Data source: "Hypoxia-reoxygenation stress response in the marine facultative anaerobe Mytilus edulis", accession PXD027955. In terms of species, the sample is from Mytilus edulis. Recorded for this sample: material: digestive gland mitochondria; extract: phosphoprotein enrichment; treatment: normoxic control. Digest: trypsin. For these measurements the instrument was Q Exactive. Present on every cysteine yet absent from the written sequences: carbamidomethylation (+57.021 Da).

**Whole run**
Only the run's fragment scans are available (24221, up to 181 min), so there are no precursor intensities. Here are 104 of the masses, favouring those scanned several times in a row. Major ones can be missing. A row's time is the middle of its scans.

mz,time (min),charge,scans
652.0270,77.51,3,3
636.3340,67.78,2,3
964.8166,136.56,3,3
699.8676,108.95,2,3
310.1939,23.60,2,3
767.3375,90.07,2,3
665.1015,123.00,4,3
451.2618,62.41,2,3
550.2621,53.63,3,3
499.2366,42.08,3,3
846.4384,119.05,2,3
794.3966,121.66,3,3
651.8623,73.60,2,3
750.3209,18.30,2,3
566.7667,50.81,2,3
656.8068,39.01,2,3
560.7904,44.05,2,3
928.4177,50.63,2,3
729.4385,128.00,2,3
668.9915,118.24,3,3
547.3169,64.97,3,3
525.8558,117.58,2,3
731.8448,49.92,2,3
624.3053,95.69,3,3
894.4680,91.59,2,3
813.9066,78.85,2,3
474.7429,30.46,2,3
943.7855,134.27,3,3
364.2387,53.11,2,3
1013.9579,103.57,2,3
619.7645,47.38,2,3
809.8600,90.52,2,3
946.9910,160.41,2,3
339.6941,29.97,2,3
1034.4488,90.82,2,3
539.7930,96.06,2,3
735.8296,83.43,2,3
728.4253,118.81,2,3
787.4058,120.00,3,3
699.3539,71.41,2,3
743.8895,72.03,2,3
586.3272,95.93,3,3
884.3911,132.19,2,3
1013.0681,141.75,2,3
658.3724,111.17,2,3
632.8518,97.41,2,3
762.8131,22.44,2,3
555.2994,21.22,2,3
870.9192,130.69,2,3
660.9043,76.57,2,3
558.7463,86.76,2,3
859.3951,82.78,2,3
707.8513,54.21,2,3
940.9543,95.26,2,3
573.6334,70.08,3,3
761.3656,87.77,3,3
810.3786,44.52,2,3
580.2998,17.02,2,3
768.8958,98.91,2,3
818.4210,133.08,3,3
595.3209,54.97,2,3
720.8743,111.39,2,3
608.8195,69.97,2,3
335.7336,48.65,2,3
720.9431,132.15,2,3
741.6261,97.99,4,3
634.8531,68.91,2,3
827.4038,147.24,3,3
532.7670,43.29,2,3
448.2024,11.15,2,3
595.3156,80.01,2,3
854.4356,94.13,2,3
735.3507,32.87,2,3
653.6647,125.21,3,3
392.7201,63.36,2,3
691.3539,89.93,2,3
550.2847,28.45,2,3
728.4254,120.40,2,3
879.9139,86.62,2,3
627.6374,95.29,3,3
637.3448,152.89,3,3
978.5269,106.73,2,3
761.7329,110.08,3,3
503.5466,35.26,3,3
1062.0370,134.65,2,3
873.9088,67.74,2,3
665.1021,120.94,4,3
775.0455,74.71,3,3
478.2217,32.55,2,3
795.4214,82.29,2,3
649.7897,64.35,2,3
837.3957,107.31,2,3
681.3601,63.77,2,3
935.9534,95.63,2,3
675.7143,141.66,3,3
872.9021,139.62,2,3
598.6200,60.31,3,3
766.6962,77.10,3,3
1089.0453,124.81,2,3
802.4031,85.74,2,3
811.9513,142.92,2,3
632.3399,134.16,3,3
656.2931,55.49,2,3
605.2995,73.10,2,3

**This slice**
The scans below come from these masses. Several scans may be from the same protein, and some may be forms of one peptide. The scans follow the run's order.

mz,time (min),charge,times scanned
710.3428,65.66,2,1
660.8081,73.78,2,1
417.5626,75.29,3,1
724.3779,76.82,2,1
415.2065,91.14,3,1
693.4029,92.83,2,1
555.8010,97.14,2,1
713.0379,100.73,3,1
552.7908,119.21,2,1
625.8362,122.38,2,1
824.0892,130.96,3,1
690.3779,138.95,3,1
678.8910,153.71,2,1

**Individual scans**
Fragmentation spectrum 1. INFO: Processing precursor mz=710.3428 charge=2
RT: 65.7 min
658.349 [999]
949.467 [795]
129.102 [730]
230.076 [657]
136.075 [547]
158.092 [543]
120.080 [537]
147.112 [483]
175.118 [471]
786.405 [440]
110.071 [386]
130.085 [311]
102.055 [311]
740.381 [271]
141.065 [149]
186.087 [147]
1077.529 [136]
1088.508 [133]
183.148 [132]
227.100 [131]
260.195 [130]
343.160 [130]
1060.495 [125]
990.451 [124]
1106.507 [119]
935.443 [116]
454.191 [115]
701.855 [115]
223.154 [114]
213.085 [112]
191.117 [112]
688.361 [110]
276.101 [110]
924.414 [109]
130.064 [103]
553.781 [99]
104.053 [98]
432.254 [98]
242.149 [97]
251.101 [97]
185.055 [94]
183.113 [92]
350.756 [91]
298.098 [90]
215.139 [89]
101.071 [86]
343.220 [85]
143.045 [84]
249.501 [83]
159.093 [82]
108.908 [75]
Peak assignments: 658.349 [y6], 949.467 [y8], 230.076 [b2], 136.075 [Imm-Y], 158.092 [y1-NH3], 175.118 [y1], 786.405 [y7], 102.055 [Imm-E], 1077.529 [y9], 227.100 [PE internal], 343.160 [b3], 1060.495 [y9-NH3], 454.191 [b4-NH3], 432.254 [y4], 242.149 [LQ internal], 101.071 [Imm-Q], 159.093 [y1-NH3 iso1]
Putative IDs:
1. DNLQYQPESGLR, 0.90

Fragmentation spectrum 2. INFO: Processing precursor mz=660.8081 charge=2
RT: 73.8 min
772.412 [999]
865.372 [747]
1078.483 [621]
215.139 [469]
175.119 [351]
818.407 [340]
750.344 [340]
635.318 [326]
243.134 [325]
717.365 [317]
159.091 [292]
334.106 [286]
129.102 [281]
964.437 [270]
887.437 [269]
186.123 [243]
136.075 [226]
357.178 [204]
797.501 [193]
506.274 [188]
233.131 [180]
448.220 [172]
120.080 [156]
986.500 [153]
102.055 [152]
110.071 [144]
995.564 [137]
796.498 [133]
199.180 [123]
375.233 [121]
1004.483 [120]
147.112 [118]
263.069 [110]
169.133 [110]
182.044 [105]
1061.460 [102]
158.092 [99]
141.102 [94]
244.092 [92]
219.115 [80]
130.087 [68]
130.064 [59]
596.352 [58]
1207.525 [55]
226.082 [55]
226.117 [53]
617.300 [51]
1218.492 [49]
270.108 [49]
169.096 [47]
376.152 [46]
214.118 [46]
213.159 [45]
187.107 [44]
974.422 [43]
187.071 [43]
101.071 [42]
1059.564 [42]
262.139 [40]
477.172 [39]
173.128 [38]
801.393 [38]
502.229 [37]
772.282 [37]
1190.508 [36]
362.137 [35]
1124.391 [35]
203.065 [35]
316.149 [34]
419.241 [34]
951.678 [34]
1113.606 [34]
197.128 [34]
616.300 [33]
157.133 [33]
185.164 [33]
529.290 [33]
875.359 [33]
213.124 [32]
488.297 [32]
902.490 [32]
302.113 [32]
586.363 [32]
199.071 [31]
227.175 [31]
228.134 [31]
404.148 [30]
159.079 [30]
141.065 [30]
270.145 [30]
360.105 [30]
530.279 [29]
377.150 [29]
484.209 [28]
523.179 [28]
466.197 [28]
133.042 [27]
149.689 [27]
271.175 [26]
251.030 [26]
Peak assignments: 772.412 [y6], 175.119 [y1], 334.106 [b3], 887.437 [y7], 986.500 [y8], 158.092 [y1-NH3], 270.108 [b3-CH4SO], 187.071 [b2], 101.071 [Imm-Q], 419.241 [y3], 529.290 [y4-H2O], 159.079 [a2], 530.279 [y4-NH3]
Putative IDs:
1. ADM[+15.9949]VDPQQLMR isolated at M+1, 0.99

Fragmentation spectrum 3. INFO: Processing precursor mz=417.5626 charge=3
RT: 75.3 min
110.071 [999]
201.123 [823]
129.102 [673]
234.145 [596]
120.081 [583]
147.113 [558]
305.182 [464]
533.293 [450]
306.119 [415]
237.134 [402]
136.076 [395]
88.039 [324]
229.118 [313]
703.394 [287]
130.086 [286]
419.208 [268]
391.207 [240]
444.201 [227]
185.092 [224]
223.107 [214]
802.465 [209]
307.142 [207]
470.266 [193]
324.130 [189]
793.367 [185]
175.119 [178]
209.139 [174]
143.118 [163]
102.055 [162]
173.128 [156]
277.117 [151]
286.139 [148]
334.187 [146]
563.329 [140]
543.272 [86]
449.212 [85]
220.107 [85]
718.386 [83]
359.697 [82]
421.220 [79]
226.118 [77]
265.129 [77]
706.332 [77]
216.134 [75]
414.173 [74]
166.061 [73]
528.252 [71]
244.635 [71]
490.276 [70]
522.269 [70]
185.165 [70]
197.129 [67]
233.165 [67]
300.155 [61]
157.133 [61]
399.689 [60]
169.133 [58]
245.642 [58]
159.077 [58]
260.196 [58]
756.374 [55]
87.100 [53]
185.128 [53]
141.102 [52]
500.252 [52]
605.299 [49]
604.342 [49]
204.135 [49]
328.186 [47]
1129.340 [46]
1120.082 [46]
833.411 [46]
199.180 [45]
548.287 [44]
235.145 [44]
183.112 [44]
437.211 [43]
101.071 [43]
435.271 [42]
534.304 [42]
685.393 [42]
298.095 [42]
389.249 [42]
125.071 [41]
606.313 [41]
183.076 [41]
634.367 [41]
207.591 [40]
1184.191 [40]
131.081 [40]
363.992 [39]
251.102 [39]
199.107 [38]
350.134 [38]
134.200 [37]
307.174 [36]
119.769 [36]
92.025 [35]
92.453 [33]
Peak assignments: 110.071 [Imm-H], 201.123 [y4-NH3²⁺], 129.102 [y1-H2O], 234.145 [y2], 147.113 [y1], 305.182 [y3], 533.293 [y5], 237.134 [VH internal], 88.039 [a1], 229.118 [ID internal], 703.394 [y7], 130.086 [y1-NH3], 185.092 [a2], 802.465 [y8], 470.266 [y9²⁺], 209.139 [VH-CO internal], 286.139 [GID internal], 334.187 [PVH internal], 449.212 [b4], 718.386 [b7], 359.697 [b7²⁺], 421.220 [a4], 216.134 [y2-H2O], 490.276 [PVHVG internal], 197.129 [PV internal], 300.155 [DLA internal], 157.133 [LA-CO internal], 169.133 [PV-CO internal], 159.077 [AS internal], 185.128 [LA internal], 605.299 [b6], 833.411 [b8], 548.287 [b5], 685.393 [y7-H2O], 131.081 [AS-CO internal]
Putative IDs:
1. DPVHVGIDLASK, 0.99

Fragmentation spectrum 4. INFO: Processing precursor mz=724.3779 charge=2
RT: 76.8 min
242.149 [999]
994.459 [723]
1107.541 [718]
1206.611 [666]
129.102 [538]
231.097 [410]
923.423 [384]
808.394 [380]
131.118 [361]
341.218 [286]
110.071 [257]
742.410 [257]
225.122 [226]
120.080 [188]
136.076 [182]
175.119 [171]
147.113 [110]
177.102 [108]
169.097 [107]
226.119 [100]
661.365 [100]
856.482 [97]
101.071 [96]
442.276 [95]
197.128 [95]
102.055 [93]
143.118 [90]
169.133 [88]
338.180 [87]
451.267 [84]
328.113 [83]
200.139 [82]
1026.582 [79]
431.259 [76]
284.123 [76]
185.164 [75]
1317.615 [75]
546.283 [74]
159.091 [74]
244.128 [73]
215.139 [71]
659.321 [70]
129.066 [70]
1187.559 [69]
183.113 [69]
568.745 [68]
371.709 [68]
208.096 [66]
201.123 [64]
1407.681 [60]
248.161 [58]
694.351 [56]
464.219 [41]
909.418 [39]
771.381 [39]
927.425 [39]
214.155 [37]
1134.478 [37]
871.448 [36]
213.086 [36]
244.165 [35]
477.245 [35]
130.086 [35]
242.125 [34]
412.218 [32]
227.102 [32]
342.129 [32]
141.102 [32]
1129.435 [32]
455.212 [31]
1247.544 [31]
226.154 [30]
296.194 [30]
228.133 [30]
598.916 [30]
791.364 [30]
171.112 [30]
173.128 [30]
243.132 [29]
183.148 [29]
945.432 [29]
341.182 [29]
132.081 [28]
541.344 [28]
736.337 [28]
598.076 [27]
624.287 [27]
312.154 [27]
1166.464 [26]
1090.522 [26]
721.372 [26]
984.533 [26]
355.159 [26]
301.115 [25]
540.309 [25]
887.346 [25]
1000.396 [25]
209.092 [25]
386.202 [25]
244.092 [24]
Peak assignments: 242.149 [b2], 994.459 [y8], 1107.541 [y9], 1206.611 [y10], 923.423 [y7], 808.394 [y6], 341.218 [b3], 225.122 [b2-NH3], 136.076 [Imm-Y], 175.119 [y1], 101.071 [Imm-Q], 102.055 [Imm-E], 338.180 [y2], 451.267 [y3], 200.139 [QV-CO internal], 215.139 [EI-CO internal], 659.321 [y11-NH3²⁺], 694.351 [y5], 214.155 [a2], 228.133 [QV internal], 791.364 [y6-NH3], 243.132 [EI internal], 1090.522 [y9-NH3], 301.115 [ADN internal], 244.092 [NE internal]
Putative IDs:
1. LQVLADNNEIYR, 0.99

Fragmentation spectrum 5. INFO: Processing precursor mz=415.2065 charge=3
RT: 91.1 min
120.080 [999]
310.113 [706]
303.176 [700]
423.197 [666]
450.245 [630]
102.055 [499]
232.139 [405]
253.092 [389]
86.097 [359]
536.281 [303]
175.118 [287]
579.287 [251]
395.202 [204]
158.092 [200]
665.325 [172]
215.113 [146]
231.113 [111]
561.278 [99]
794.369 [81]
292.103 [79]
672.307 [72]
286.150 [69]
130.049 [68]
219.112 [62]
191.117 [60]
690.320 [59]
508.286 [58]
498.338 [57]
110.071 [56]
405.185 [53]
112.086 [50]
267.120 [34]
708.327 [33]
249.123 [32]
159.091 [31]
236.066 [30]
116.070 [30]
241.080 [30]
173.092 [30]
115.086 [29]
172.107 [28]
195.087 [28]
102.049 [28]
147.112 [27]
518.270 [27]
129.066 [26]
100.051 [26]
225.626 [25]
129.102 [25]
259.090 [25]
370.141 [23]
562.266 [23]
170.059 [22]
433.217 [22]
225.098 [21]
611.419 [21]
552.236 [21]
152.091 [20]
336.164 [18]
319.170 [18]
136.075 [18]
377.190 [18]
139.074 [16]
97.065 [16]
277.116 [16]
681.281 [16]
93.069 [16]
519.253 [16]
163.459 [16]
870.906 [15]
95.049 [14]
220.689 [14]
Peak assignments: 120.080 [Imm-F], 310.113 [b3], 303.176 [y3], 423.197 [b4], 450.245 [y4], 102.055 [Imm-E], 232.139 [y2], 253.092 [b2], 86.097 [Imm-L/I], 536.281 [b5], 175.118 [y1], 579.287 [y5], 395.202 [a4], 158.092 [y1-NH3], 665.325 [b6], 215.113 [y2-NH3], 561.278 [y5-H2O], 794.369 [b7], 292.103 [b3-H2O], 286.150 [y3-NH3], 219.112 [FA internal], 191.117 [FA-CO internal], 690.320 [y6-H2O], 508.286 [a5], 110.071 [Imm-H], 405.185 [b4-H2O], 112.086 [Imm-R-NH3], 708.327 [y6], 249.123 [EF-CO internal], 241.080 [EE-H2O internal], 195.087 [HG internal], 518.270 [b5-H2O], 129.066 [AG internal], 225.626 [y4²⁺], 259.090 [EE internal], 433.217 [y4-NH3], 225.098 [a2], 152.091 [y3²⁺], 277.116 [EF internal]
Putative IDs:
1. DHGLLEEFAGR, 0.99

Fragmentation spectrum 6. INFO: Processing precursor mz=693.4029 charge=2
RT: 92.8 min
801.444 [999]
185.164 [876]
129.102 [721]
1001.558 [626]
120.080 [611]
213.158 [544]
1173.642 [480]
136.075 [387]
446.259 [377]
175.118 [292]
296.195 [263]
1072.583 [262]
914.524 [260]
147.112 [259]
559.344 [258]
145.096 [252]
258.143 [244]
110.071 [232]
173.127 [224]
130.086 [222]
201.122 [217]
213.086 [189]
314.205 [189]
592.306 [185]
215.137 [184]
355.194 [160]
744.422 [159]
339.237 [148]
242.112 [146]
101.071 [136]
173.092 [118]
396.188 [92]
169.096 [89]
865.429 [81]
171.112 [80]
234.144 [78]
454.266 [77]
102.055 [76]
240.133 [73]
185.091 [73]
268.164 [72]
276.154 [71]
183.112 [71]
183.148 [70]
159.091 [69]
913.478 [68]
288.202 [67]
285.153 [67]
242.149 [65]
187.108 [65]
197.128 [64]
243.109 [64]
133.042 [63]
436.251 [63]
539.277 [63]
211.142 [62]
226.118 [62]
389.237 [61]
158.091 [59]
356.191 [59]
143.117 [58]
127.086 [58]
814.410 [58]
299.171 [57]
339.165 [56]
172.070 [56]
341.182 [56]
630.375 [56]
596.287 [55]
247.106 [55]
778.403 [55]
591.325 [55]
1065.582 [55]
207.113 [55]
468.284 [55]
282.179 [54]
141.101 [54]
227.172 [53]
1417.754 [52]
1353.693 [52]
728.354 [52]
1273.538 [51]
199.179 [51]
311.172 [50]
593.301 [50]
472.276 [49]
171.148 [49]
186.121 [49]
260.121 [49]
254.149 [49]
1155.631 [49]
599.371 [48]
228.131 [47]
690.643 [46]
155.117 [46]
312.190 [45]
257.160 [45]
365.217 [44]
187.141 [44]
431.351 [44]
Peak assignments: 801.444 [y8], 185.164 [a2], 129.102 [y1-H2O], 1001.558 [y10], 213.158 [b2], 1173.642 [y12], 446.259 [y4], 296.195 [b3-H2O], 1072.583 [y11], 914.524 [y9], 147.112 [y1], 559.344 [y5], 145.096 [TA-CO internal], 258.143 [y2-H2O], 173.127 [SI-CO internal], 130.086 [y1-NH3], 201.122 [SI internal], 314.205 [b3], 215.137 [LT internal], 744.422 [y7], 242.112 [TAS-H2O internal], 173.092 [TA internal], 171.112 [IG internal], 454.266 [b5-H2O], 102.055 [Imm-E], 276.154 [y2], 183.112 [SI-H2O internal], 285.153 [IGN internal], 242.149 [ALG internal], 197.128 [LT-H2O internal], 243.109 [GNA internal], 389.237 [y3], 356.191 [IGNA internal], 143.117 [IG-CO internal], 299.171 [NAL internal], 172.070 [GN internal], 630.375 [y6], 472.276 [b5], 260.121 [TAS internal], 1155.631 [y12-H2O], 187.141 [LT-CO internal]
Putative IDs:
1. VLTASIGNALGIEK, 0.99

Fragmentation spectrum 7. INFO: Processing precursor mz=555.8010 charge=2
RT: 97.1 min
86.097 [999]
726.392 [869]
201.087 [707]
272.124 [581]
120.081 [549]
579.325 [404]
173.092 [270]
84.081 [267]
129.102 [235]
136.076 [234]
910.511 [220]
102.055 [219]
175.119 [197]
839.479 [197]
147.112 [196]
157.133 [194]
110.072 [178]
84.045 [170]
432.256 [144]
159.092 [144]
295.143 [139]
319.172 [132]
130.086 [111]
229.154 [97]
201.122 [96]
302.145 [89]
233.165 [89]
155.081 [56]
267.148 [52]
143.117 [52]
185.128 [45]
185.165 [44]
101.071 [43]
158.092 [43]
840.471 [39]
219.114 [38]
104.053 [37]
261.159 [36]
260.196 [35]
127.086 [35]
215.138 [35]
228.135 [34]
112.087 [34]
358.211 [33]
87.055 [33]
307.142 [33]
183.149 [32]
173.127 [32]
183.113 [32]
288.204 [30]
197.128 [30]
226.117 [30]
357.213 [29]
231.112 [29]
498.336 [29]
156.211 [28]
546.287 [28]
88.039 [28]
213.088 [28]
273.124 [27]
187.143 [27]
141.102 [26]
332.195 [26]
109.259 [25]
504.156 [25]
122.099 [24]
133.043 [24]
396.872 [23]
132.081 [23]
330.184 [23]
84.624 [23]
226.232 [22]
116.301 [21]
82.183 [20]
Peak assignments: 86.097 [Imm-L/I], 726.392 [y5], 201.087 [b2], 272.124 [b3], 120.081 [Imm-F], 579.325 [y4], 173.092 [a2], 84.081 [Imm-K-NH3], 129.102 [y1-H2O], 910.511 [y7], 102.055 [a1], 839.479 [y6], 147.112 [y1], 157.133 [AL-CO internal], 84.045 [Imm-E-H2O], 130.086 [y1-NH3], 233.165 [LF-CO internal], 185.128 [AL internal], 261.159 [LF internal], 112.087 [Imm-R-NH3], 332.195 [ALF internal]
Putative IDs:
1. EAALFEFRK, 0.95

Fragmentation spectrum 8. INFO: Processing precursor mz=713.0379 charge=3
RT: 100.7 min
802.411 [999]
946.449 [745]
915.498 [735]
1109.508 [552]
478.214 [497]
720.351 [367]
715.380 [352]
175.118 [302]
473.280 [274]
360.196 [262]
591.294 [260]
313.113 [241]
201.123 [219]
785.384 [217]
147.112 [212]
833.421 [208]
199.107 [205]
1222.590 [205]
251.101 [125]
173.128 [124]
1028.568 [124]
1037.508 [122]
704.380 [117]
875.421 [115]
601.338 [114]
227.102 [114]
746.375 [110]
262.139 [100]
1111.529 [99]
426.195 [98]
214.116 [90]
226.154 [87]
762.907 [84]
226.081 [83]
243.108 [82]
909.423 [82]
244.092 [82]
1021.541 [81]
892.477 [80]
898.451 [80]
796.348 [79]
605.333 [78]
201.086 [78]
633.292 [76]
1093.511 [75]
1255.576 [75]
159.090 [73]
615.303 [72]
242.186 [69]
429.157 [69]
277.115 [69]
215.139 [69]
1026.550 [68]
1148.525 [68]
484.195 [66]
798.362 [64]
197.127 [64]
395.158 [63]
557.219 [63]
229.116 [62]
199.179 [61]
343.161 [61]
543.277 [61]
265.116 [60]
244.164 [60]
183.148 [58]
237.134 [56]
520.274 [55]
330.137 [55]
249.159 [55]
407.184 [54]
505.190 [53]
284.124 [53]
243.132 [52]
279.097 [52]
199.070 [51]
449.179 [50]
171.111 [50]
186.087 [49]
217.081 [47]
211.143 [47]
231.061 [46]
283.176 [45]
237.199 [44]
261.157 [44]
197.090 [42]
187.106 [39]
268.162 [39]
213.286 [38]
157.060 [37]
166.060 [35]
Peak assignments: 802.411 [y7], 946.449 [b8], 915.498 [y8], 1109.508 [b9], 720.351 [b6], 715.380 [y6], 175.118 [y1], 473.280 [y4], 360.196 [y3], 201.123 [LS internal], 785.384 [y7-NH3], 199.107 [PE-CO internal], 1222.590 [b10], 251.101 [YD-CO internal], 173.128 [LS-CO internal], 1028.568 [y9], 601.338 [y5], 227.102 [PE internal], 243.108 [NQ internal], 201.086 [b2], 242.186 [IK internal], 215.139 [EI-CO internal], 520.274 [IKYD internal], 330.137 [SNQ internal], 505.190 [YDPE internal], 243.132 [EI internal], 279.097 [YD internal], 186.087 [AN internal]
Putative IDs:
1. AEIKYDPEYILSNQIANR, 0.99

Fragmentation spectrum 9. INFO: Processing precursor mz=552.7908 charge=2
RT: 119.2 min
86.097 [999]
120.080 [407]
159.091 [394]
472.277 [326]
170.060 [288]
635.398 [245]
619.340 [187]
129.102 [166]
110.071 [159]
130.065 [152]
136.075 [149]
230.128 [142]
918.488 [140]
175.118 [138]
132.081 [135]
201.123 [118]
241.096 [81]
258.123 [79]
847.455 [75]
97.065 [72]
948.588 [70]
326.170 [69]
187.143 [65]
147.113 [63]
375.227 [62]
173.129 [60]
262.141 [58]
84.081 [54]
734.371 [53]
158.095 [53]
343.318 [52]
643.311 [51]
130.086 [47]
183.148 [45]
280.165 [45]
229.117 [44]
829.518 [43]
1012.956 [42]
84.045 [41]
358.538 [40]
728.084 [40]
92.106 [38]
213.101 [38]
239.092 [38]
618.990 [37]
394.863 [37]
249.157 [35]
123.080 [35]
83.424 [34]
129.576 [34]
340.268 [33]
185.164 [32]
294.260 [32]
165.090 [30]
Peak assignments: 86.097 [Imm-L/I], 120.080 [Imm-F], 159.091 [Imm-W], 472.277 [y4], 619.340 [y5], 129.102 [y1-H2O], 230.128 [a2], 918.488 [y8], 201.123 [LD-CO internal], 258.123 [b2], 847.455 [y7], 326.170 [PLD internal], 147.113 [y1], 375.227 [y3], 262.141 [y2], 84.081 [Imm-K-NH3], 734.371 [y6], 130.086 [y1-NH3], 229.117 [LD internal]
Putative IDs:
1. WALDFPLDK, 0.99

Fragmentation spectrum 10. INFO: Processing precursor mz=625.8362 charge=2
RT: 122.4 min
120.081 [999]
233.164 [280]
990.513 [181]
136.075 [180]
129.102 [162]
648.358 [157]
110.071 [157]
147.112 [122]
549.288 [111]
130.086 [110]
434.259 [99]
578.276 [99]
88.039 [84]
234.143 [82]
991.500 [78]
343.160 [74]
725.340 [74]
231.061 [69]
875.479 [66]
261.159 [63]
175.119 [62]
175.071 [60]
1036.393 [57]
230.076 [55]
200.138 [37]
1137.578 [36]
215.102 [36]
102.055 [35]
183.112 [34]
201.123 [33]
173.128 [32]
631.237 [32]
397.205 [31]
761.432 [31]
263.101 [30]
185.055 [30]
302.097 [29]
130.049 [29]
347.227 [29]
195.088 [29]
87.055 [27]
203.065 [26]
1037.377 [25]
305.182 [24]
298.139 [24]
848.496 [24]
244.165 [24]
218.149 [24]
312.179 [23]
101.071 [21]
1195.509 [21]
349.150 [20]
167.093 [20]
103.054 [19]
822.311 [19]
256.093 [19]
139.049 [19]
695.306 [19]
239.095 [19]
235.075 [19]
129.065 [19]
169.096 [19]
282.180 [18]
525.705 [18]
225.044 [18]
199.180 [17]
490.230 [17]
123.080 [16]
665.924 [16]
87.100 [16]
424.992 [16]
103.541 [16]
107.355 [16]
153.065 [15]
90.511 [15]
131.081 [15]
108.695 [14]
Peak assignments: 120.081 [Imm-F], 233.164 [a2], 990.513 [y9], 129.102 [y1-H2O], 648.358 [y6], 147.112 [y1], 549.288 [y5], 130.086 [y1-NH3], 434.259 [y4], 88.039 [Imm-D], 234.143 [y2], 343.160 [DNL internal], 875.479 [y8], 261.159 [b2], 175.071 [DS-CO internal], 230.076 [DN internal], 1137.578 [y10], 215.102 [VD internal], 183.112 [SL-H2O internal], 201.123 [SL internal], 173.128 [SL-CO internal], 761.432 [y7], 263.101 [FD internal], 185.055 [DS-H2O internal], 347.227 [y3], 87.055 [Imm-N], 203.065 [DS internal], 490.230 [b4]
Putative IDs:
1. LFDNLVDSLSK, 0.99

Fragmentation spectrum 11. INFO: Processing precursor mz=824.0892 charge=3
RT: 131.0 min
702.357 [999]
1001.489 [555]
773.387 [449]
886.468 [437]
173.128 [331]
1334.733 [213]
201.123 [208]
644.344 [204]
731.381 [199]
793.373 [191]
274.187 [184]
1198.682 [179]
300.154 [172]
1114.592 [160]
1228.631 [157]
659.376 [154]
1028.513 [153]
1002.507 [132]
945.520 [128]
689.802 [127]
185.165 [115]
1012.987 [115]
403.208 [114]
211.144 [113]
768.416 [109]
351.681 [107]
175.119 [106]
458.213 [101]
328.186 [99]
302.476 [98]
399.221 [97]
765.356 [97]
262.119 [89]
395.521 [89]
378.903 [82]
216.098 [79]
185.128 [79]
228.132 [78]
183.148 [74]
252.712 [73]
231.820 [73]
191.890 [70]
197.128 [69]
Peak assignments: 1001.489 [y8], 773.387 [y6], 886.468 [y7], 644.344 [y5], 1114.592 [y9], 1228.631 [y10], 1028.513 [b9], 403.208 [y3], 175.119 [y1]
Putative IDs:
1. CTVSQIEPLLTNLDLEQINNR, 0.90

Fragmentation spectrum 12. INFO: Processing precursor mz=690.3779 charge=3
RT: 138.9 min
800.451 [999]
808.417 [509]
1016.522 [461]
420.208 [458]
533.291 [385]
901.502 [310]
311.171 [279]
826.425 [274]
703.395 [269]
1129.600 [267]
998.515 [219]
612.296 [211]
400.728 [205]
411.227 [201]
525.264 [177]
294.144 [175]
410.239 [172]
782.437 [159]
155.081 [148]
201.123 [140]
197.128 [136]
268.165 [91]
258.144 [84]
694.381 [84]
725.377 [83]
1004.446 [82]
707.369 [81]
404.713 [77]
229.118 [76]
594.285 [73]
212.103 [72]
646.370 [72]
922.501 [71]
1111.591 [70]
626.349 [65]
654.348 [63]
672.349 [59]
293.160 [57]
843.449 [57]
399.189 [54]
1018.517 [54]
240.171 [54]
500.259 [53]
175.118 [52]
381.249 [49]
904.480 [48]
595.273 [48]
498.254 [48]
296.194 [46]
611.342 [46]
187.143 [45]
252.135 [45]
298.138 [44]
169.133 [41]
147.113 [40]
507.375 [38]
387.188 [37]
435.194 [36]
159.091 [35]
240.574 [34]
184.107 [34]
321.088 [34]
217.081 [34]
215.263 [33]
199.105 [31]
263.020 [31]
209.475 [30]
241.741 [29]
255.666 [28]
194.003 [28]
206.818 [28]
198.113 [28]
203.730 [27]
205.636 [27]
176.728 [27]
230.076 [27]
Peak assignments: 800.451 [y8], 808.417 [b8-H2O], 1016.522 [y10], 420.208 [y4], 533.291 [y5], 901.502 [y9], 311.171 [b3], 826.425 [b8], 703.395 [y7], 1129.600 [y11], 998.515 [y10-H2O], 612.296 [b6], 400.728 [y8²⁺], 525.264 [b5], 294.144 [b3-NH3], 410.239 [b4], 782.437 [y8-H2O], 155.081 [PG internal], 201.123 [SL internal], 197.128 [PV internal], 268.165 [PGI internal], 258.144 [y2-H2O], 725.377 [b7], 707.369 [b7-H2O], 229.118 [ID internal], 594.285 [b6-H2O], 212.103 [b2], 646.370 [y6], 1111.591 [y11-H2O], 293.160 [b3-H2O], 381.249 [PGIL internal], 595.273 [b6-NH3], 498.254 [PVVDS internal], 296.194 [PVV internal], 611.342 [PVVDSL internal], 169.133 [PV-CO internal], 147.113 [y1], 387.188 [LSGE internal], 184.107 [a2], 217.081 [DT internal], 199.105 [TP internal]
Putative IDs:
1. NPVVDSLTIIDTPGILSGEK isolated at M+1, 0.99

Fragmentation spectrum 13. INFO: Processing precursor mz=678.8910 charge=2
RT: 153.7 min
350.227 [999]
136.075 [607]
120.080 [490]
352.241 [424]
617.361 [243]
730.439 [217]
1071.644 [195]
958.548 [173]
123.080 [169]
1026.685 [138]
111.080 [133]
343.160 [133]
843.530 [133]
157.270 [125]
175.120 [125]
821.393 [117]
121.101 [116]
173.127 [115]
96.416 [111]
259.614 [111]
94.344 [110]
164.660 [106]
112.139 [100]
Peak assignments: 617.361 [y5], 730.439 [y6], 1071.644 [y9], 958.548 [y8], 843.530 [y7], 175.120 [y1]
Putative IDs:
1. GDILDLLLETVR, 0.99

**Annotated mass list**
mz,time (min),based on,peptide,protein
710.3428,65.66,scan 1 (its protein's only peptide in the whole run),DNLQYQPESGLR,Tetratricopeptide repeat protein 17 (A0A8S3SR38) (rests on one peptide)
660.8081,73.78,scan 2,ADM[+15.9949]VDPQQLMR isolated at M+1,EHD1 (A0A8S3VHX9)
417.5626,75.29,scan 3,DPVHVGIDLASK,EPS8 (A0A8S3PSI6)
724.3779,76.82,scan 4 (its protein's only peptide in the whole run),LQVLADNNEIYR,EMC10 (A0A8S3TSL2) (rests on one peptide)
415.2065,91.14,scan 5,DHGLLEEFAGR,"GTP:AMP phosphotransferase, mitochondrial (A0A8S3TQ79)"
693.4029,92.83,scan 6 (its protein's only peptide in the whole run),VLTASIGNALGIEK,Uncharacterized protein (A0A8S3UQF4) (rests on one peptide)
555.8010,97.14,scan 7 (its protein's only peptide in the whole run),EAALFEFRK,Vacuolar protein sorting-associated protein 45 (A0A8S3RYV7) (rests on one peptide)
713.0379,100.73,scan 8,AEIKYDPEYILSNQIANR,P-type Cu(+) transporter (A0A8S3Q6R1)
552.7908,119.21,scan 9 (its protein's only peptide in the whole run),WALDFPLDK,Uncharacterized protein (A0A8S3RLN8) (rests on one peptide)
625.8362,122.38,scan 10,LFDNLVDSLSK,"Translation initiation factor IF-2, mitochondrial (A0A8S3SB22)"
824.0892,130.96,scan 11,CTVSQIEPLLTNLDLEQINNR,P-type Cu(+) transporter (A0A8S3Q6R1)
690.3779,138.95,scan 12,NPVVDSLTIIDTPGILSGEK isolated at M+1,EHD1 (A0A8S3VHX9)
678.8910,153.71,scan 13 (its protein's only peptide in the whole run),GDILDLLLETVR,ARMC2 (A0A8S3PZ23) (rests on one peptide)

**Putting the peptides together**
- Scans 2 and 12: 2 peptides of EHD1 (MEDL_68841, A0A8S3VHX9). These scans cover residues 141-160 and 219-229 of its 325 residues.
- Scans 8 and 11: 2 peptides of P-type Cu(+) transporter (MEDL_5641, A0A8S3Q6R1). These scans cover residues 533-550 and 1067-1087 of its 1473 residues.